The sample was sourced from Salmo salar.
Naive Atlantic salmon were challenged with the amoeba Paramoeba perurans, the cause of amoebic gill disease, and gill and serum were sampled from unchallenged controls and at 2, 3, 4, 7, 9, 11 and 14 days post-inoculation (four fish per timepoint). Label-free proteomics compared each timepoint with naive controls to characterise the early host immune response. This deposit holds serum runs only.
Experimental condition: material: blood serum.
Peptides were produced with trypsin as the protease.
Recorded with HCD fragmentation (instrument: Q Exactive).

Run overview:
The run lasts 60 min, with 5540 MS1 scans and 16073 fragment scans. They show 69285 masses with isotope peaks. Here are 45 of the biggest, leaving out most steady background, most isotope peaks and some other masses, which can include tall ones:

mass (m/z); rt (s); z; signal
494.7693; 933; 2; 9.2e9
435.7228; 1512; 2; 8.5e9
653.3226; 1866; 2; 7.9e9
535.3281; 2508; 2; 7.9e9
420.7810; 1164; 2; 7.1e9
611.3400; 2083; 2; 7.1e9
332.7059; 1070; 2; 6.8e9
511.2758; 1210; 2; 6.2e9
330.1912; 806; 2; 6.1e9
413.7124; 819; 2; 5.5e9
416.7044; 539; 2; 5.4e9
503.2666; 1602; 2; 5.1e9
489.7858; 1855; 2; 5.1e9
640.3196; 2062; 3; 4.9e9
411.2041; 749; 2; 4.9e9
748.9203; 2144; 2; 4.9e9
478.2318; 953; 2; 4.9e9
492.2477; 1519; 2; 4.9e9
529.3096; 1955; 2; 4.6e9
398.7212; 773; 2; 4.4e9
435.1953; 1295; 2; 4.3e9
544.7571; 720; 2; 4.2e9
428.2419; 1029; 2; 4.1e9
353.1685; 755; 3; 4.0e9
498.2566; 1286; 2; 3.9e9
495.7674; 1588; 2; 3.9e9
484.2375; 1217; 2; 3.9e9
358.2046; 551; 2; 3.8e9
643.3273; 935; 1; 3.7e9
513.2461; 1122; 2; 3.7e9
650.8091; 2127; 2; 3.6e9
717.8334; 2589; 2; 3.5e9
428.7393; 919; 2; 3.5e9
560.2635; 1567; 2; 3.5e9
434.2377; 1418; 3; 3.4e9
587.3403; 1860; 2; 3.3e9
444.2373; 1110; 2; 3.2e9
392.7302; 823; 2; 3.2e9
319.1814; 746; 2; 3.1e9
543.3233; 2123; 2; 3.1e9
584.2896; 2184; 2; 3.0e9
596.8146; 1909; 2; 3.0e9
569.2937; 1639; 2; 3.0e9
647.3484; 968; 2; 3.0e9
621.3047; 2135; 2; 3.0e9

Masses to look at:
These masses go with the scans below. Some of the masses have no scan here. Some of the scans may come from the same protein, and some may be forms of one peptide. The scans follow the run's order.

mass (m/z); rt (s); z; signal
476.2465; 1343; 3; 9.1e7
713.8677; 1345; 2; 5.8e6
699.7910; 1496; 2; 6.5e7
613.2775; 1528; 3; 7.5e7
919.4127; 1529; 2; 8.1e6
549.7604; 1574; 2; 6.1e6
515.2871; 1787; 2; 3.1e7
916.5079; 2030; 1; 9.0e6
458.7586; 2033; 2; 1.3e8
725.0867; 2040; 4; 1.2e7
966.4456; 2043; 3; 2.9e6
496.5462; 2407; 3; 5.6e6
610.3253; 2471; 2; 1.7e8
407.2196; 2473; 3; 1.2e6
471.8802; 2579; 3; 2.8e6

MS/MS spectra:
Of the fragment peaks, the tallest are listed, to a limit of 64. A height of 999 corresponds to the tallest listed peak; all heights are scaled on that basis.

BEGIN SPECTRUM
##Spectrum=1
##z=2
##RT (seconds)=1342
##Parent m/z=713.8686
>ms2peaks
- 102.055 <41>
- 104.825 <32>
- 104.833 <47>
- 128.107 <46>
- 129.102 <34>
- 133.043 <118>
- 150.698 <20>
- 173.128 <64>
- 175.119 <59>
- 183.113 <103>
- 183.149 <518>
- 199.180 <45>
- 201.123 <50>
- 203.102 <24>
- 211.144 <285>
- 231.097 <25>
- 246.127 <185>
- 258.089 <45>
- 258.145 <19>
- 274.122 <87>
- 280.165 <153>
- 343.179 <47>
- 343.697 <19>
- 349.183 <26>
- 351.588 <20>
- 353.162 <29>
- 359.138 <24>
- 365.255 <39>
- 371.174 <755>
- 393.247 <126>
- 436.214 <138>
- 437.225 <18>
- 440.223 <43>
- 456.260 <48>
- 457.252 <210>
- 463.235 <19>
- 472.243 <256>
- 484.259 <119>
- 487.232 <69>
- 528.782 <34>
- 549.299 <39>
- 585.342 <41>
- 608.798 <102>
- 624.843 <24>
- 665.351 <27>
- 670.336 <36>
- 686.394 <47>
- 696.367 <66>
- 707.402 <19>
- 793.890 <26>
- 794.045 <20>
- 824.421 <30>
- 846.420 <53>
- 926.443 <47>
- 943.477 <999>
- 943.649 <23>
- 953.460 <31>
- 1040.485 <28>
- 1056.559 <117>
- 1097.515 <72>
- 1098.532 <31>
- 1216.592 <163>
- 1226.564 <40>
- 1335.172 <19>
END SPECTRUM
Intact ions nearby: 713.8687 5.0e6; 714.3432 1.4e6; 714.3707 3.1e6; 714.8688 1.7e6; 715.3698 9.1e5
Assigned peaks: 175.119 y1, 457.252 y4, 585.342 y5, 686.394 y6, 343.697 y6++, 846.420 y7, 943.477 y8, 472.243 y8++, 1056.559 y9, 528.782 y9++, 1216.592 y10, 608.798 y10++, 211.144 b2, 371.174 b3, 484.259 b4, 440.223 y4-NH3, 926.443 y8-NH3, 463.235 y8-H2O++, 353.162 b3-H2O, 953.460 b8-NH3, 183.149 a2, 343.179 a3, 456.260 a4, 246.127 internal IC[Carbamidomethyl]-CO, 258.089 internal PC[Carbamidomethyl], 274.122 internal IC[Carbamidomethyl], 359.138 internal PC[Carbamidomethyl]T, 487.232 internal PC[Carbamidomethyl]TK, 133.043 imm. C(cam)
Proposed sequence: PIC[Carbamidomethyl]LPC[Carbamidomethyl]TKPANR
Conf.: secure

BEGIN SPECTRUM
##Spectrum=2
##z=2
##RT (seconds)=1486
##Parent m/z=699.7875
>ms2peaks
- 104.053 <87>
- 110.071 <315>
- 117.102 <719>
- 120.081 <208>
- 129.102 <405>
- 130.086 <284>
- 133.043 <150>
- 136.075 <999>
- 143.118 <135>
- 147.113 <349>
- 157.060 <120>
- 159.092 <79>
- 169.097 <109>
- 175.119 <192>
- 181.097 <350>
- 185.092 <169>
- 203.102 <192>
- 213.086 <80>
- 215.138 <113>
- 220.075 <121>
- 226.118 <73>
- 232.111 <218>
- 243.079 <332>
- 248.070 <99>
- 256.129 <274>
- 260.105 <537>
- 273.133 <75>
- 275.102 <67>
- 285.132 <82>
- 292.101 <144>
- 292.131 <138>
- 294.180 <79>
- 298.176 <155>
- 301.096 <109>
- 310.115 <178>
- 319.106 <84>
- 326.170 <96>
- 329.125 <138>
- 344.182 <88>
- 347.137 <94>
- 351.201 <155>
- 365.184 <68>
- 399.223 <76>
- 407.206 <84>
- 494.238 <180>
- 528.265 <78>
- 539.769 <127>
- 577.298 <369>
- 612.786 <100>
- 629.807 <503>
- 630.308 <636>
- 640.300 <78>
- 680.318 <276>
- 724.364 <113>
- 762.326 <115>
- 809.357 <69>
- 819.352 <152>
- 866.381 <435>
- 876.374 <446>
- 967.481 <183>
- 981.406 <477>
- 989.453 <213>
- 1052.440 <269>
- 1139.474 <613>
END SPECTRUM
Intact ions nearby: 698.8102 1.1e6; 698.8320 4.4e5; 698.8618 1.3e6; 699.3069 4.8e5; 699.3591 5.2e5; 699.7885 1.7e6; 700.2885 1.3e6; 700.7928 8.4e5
Assigned peaks: 175.119 y1, 407.206 y3, 494.238 y4, 680.318 y5, 809.357 y6, 866.381 y7, 981.406 y8, 1052.440 y9, 1139.474 y10, 260.105 b2, 347.137 b3, 329.125 b3-H2O, 232.111 a2, 301.096 internal C[Carbamidomethyl]SA-H2O, 319.106 internal C[Carbamidomethyl]SA, 104.053 imm. M, 133.043 imm. C(cam), 159.092 imm. W
Proposed sequence: VC[Carbamidomethyl]SADGEWSTMR
Conf.: probable

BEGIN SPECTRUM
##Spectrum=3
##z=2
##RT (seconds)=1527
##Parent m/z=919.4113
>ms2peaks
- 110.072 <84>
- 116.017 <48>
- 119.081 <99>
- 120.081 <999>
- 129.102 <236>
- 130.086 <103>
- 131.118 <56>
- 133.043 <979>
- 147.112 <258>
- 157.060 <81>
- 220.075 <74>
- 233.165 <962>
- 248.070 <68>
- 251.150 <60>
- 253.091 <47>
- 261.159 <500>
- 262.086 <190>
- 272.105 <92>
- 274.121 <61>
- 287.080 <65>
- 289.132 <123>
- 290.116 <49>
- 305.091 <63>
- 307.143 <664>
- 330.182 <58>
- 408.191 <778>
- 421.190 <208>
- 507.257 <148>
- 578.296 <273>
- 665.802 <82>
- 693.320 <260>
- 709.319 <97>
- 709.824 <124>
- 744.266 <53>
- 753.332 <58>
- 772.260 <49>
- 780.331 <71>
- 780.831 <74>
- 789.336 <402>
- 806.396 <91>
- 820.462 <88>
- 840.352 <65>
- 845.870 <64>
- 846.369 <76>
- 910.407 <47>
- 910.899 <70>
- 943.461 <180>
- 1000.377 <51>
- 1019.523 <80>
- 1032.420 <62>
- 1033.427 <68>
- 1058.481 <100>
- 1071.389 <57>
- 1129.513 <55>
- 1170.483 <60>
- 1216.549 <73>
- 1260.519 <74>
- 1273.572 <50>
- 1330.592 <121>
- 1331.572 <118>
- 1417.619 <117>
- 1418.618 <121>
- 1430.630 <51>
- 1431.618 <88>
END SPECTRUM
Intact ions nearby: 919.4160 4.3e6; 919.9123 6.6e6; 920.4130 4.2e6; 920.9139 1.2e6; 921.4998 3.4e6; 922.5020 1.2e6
Assigned peaks: 147.112 y1, 307.143 y2, 408.191 y3, 507.257 y4, 578.296 y5, 693.320 y6, 806.396 y7, 943.461 y8, 1058.481 y9, 1129.513 y10, 1216.549 y11, 1273.572 y12, 1330.592 y13, 665.802 y13++, 1417.619 y14, 709.319 y14++, 789.336 y15++, 845.870 y16++, 261.159 b2, 421.190 b3, 780.331 b8, 1032.420 b10, 1260.519 b12, 1331.572 b13, 1430.630 b14, 846.369 b16++, 129.102 y1-H2O, 130.086 y1-NH3, 289.132 y2-H2O, 290.116 y2-NH3, 780.831 y15-NH3++, 233.165 a2, 910.407 precursor-H2O++, 910.899 precursor-NH3++, 220.075 internal C[Carbamidomethyl]S-CO, 248.070 internal C[Carbamidomethyl]S, 251.150 internal HI, 253.091 internal DH, 262.086 internal TC[Carbamidomethyl], 274.121 internal LC[Carbamidomethyl], 287.080 internal C[Carbamidomethyl]SG-H2O, 305.091 internal C[Carbamidomethyl]SG, 110.072 imm. H, 120.081 imm. F, 133.043 imm. C(cam), 709.824 y14++ iso1, 1033.427 b10 iso1, 1418.618 y14 iso1
Proposed sequence: FLC[Carbamidomethyl]SGGSADHIDAVTC[Carbamidomethyl]K
Conf.: secure

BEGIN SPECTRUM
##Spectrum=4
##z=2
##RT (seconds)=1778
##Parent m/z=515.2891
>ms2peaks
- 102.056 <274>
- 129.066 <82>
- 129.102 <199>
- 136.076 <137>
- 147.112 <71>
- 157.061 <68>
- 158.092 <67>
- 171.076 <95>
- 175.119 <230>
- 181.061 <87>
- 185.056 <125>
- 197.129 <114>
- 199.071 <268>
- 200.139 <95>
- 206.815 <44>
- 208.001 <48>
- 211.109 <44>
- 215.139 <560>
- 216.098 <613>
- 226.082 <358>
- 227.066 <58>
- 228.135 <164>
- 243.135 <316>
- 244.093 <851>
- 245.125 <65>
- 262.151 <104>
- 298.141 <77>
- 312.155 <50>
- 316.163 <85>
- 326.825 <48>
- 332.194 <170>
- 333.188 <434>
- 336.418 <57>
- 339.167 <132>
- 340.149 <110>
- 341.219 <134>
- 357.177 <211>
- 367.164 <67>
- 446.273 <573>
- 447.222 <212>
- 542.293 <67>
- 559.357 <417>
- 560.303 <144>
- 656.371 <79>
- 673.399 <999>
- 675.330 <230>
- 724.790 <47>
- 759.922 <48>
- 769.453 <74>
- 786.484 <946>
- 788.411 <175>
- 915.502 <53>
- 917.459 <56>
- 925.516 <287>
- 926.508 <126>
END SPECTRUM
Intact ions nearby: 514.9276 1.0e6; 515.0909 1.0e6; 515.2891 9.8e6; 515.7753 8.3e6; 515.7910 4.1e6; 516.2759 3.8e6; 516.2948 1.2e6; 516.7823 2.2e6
Assigned peaks: 175.119 y1, 262.151 y2, 333.188 y3, 446.273 y4, 559.357 y5, 673.399 y6, 786.484 y7, 244.093 b2, 357.177 b3, 158.092 y1-NH3, 245.125 y2-NH3, 316.163 y3-NH3, 656.371 y6-NH3, 769.453 y7-NH3, 226.082 b2-H2O, 227.066 b2-NH3, 339.167 b3-H2O, 340.149 b3-NH3, 216.098 a2, 200.139 internal LN-CO, 215.139 internal EL-CO, 228.135 internal LN, 243.135 internal EL, 341.219 internal LNL, 102.056 imm. E
Proposed sequence: NELNLIASR
Conf.: secure

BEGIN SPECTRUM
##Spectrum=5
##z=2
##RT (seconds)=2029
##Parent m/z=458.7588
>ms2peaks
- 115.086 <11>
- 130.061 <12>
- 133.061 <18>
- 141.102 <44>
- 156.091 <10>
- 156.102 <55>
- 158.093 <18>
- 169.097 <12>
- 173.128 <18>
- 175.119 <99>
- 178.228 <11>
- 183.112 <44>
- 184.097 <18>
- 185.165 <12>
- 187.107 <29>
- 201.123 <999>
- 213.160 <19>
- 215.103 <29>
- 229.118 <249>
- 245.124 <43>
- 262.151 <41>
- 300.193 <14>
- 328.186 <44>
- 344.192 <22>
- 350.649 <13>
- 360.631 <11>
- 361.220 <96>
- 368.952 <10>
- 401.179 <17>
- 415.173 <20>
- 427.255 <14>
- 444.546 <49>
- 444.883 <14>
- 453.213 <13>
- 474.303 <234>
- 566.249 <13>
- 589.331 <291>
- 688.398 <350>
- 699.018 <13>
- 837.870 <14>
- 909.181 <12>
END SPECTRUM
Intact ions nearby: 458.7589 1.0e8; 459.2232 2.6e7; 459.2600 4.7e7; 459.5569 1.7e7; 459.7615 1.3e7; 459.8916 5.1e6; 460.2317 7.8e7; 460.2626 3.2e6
Assigned peaks: 175.119 y1, 262.151 y2, 361.220 y3, 474.303 y4, 589.331 y5, 688.398 y6, 229.118 b2, 328.186 b3, 158.093 y1-NH3, 245.124 y2-NH3, 344.192 y3-NH3, 201.123 a2, 300.193 a3, 169.097 internal VS-H2O, 185.165 internal IV-CO, 187.107 internal VS, 213.160 internal IV, 215.103 internal VD, 427.255 internal VDIV
Proposed sequence: DIVDIVSR
Conf.: secure

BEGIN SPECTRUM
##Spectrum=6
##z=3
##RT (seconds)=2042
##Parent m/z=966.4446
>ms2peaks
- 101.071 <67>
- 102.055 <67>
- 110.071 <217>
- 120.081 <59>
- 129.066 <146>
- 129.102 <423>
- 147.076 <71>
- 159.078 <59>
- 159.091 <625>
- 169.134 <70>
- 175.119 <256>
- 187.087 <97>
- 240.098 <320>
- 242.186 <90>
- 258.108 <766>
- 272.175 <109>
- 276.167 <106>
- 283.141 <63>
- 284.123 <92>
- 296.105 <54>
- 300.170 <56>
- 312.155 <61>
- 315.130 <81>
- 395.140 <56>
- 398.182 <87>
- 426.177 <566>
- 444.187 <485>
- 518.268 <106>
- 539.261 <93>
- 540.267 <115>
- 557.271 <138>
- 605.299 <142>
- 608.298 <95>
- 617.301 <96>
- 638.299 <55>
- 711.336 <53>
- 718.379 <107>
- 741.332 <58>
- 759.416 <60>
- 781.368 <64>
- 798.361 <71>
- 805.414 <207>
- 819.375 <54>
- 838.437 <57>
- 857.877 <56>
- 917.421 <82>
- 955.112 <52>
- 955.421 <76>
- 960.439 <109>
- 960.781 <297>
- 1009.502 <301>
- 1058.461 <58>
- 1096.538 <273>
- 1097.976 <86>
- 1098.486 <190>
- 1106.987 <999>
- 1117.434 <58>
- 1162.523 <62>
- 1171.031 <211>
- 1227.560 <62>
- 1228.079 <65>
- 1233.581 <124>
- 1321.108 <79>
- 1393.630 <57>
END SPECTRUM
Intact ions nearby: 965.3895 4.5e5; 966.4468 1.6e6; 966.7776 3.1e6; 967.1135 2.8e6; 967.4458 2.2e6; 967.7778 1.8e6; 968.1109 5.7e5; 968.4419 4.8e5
Assigned peaks: 175.119 y1, 518.268 y5, 605.299 y6, 718.379 y7, 805.414 y8, 1009.502 y10, 1096.538 y11, 617.301 y12++, 1393.630 y13, 857.877 y16++, 1058.461 y20++, 1106.987 y21++, 1171.031 y22++, 258.108 b2, 444.187 b3, 557.271 b4, 608.298 y12-H2O++, 1097.976 y21-H2O++, 1162.523 y22-NH3++, 240.098 b2-H2O, 426.177 b3-H2O, 539.261 b4-H2O, 102.055 a1, 960.439 precursor-H2O+++, 960.781 precursor-NH3+++, 242.186 internal LK, 272.175 internal WL-CO, 284.123 internal PGE, 300.170 internal WL, 395.140 internal FSC[Carbamidomethyl], 101.071 imm. Q, 110.071 imm. H, 120.081 imm. F, 159.091 imm. W, 1098.486 y21-H2O++ iso1
Proposed sequence: EQWLKPGESQSFSC[Carbamidomethyl]HSGFSLSGSAQR
Conf.: secure

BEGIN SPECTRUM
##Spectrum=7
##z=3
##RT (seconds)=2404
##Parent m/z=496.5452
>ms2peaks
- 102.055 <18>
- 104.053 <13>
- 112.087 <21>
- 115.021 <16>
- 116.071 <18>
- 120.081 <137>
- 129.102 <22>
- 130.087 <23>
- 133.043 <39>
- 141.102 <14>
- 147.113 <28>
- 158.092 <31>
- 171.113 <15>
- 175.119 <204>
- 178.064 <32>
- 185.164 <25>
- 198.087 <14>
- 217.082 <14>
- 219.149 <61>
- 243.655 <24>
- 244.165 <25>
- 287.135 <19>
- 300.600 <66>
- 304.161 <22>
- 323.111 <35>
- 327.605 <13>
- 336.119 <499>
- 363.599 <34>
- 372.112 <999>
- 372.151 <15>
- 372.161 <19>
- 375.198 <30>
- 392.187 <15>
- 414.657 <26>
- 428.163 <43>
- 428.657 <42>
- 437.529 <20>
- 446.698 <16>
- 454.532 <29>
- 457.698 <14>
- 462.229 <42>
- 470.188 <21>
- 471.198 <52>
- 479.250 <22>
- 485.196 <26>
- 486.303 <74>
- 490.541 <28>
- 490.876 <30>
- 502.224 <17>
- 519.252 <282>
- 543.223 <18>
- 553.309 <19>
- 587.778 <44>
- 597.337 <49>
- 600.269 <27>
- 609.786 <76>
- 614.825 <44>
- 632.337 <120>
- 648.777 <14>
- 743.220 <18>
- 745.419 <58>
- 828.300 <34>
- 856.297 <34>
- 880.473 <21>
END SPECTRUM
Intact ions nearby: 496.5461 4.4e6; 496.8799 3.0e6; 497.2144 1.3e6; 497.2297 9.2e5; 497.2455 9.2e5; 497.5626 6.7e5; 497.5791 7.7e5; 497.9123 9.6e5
Assigned peaks: 175.119 y1, 304.161 y2, 375.198 y3, 462.229 y4, 519.252 y5, 632.337 y6, 745.419 y7, 600.269 y11++, 743.220 b6, 856.297 b7, 158.092 y1-NH3, 287.135 y2-NH3, 502.224 y5-NH3, 133.043 a1, 828.300 a7, 490.541 precursor-H2O+++, 490.876 precursor-NH3+++, 102.055 imm. E, 104.053 imm. M, 112.087 imm. R-NH3
Proposed sequence: C[Carbamidomethyl]QMGLDLLGSAER, carrying a calcium ion in place of two protons (+37.947 Da) at an undetermined site
Conf.: probable

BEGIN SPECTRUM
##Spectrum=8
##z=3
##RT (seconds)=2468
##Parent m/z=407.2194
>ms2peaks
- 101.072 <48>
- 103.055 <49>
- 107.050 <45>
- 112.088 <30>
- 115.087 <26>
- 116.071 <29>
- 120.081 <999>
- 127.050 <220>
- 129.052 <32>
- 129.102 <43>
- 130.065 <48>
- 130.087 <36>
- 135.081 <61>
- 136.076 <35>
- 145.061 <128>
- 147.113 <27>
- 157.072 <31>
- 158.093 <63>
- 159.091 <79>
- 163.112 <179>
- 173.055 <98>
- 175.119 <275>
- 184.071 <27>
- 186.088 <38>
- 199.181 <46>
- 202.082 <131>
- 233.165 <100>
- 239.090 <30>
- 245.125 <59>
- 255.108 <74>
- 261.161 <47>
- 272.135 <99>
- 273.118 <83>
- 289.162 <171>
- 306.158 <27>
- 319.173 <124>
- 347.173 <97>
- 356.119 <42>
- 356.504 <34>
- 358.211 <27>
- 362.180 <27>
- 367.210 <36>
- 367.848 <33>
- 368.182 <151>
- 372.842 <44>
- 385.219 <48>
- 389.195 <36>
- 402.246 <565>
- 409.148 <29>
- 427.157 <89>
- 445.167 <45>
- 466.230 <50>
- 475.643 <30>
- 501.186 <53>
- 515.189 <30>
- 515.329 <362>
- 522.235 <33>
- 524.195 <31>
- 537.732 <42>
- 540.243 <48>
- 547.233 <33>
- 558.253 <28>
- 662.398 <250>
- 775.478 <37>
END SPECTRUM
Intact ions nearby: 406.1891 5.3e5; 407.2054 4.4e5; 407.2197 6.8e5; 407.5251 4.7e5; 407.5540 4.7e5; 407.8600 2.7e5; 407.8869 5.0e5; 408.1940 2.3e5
Assigned peaks: 175.119 y1, 289.162 y2, 402.246 y3, 515.329 y4, 662.398 y5, 775.478 y6, 173.055 b2, 445.167 b6, 558.253 b7, 158.093 y1-NH3, 272.135 y2-NH3, 385.219 y3-NH3, 356.119 b5-H2O, 427.157 b6-H2O, 540.243 b7-H2O, 145.061 a2, 184.071 internal SGG-H2O, 186.088 internal GGA, 202.082 internal SGG, 233.165 internal LF-CO, 261.161 internal LF, 273.118 internal SGGA, 112.088 imm. R-NH3, 120.081 imm. F
Proposed sequence: GDSGGALFLLNR
Conf.: secure

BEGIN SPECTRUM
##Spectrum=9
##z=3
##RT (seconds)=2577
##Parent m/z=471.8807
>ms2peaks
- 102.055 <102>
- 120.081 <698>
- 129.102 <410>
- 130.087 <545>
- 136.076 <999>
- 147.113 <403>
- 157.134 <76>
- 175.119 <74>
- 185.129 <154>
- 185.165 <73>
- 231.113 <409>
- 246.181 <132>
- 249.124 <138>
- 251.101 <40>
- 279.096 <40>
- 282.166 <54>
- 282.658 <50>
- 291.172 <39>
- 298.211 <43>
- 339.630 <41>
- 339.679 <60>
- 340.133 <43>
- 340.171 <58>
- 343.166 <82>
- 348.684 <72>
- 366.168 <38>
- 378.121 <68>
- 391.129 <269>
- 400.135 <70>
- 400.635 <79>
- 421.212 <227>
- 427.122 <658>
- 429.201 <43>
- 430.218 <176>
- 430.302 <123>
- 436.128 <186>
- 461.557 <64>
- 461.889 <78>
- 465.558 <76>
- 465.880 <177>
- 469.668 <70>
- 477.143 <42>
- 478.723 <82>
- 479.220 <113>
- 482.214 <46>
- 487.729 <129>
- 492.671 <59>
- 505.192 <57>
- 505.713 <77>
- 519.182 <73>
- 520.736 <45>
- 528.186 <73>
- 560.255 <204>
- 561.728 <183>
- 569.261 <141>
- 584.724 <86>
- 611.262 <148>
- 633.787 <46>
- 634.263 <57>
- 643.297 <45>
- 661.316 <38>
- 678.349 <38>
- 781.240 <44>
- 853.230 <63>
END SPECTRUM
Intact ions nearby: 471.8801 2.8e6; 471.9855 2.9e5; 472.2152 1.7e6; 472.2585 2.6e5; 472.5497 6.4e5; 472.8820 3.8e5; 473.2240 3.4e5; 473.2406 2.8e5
Assigned peaks: 147.113 y1, 246.181 y2, 430.302 y4, 348.684 y6++, 430.218 y7++, 487.729 y8++, 569.261 y9++, 129.102 y1-H2O, 130.087 y1-NH3, 678.349 y6-H2O, 339.679 y6-H2O++, 340.171 y6-NH3++, 421.212 y7-H2O++, 478.723 y8-H2O++, 479.220 y8-NH3++, 560.255 y9-H2O++, 633.787 y10-H2O++, 853.230 b6-H2O, 102.055 a1, 249.124 a2, 465.880 precursor-H2O+++, 157.134 internal IA-CO, 185.129 internal IA, 251.101 internal YD-CO, 279.096 internal YD, 298.211 internal IAL, 120.081 imm. F, 136.076 imm. Y
Proposed sequence: EFYDYDIALVK + a calcium ion in place of two protons (+37.947 Da) (site open)
Conf.: probable

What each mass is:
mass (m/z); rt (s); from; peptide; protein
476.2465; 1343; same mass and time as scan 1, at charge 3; PIC[Carbamidomethyl]LPC[Carbamidomethyl]TKPANR; C3/C5 convertase (A0A1S3NRD5)
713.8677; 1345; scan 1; PIC[Carbamidomethyl]LPC[Carbamidomethyl]TKPANR; C3/C5 convertase (A0A1S3NRD5)
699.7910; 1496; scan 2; VC[Carbamidomethyl]SADGEWSTMR; C3/C5 convertase (A0A1S3NRD5)
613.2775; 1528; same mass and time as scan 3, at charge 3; FLC[Carbamidomethyl]SGGSADHIDAVTC[Carbamidomethyl]K; C3/C5 convertase (A0A1S3NRD5)
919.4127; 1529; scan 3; FLC[Carbamidomethyl]SGGSADHIDAVTC[Carbamidomethyl]K; C3/C5 convertase (A0A1S3NRD5)
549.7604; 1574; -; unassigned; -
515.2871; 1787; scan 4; NELNLIASR; C3/C5 convertase (A0A1S3NRD5)
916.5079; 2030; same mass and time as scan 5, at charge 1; DIVDIVSR; C3/C5 convertase (A0A1S3NRD5)
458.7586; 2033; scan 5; DIVDIVSR; C3/C5 convertase (A0A1S3NRD5)
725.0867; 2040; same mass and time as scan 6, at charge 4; EQWLKPGESQSFSC[Carbamidomethyl]HSGFSLSGSAQR; C3/C5 convertase (A0A1S3NRD5)
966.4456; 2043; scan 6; EQWLKPGESQSFSC[Carbamidomethyl]HSGFSLSGSAQR; C3/C5 convertase (A0A1S3NRD5)
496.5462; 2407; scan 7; C[Carbamidomethyl]QMGLDLLGSAER plus a calcium ion in place of two protons (+37.947 Da), site not determined; C3/C5 convertase (A0A1S3NRD5)
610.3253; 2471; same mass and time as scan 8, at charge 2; GDSGGALFLLNR; C3/C5 convertase (A0A1S3NRD5)
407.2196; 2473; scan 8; GDSGGALFLLNR; C3/C5 convertase (A0A1S3NRD5)
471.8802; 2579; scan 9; EFYDYDIALVK with a calcium ion in place of two protons (+37.947 Da); the site is not settled; C3/C5 convertase (A0A1S3NRD5)

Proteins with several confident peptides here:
- Scans 1, 2, 3, 4, 5, 6, 7, 8 and 9: 9 peptides of C3/C5 convertase (si:ch1073-280e3.1, A0A1S3NRD5). These scans cover residues 99-110, 142-167, 215-227, 344-351, 466-474, 611-621, 633-644 and 721-749 of its 808 residues.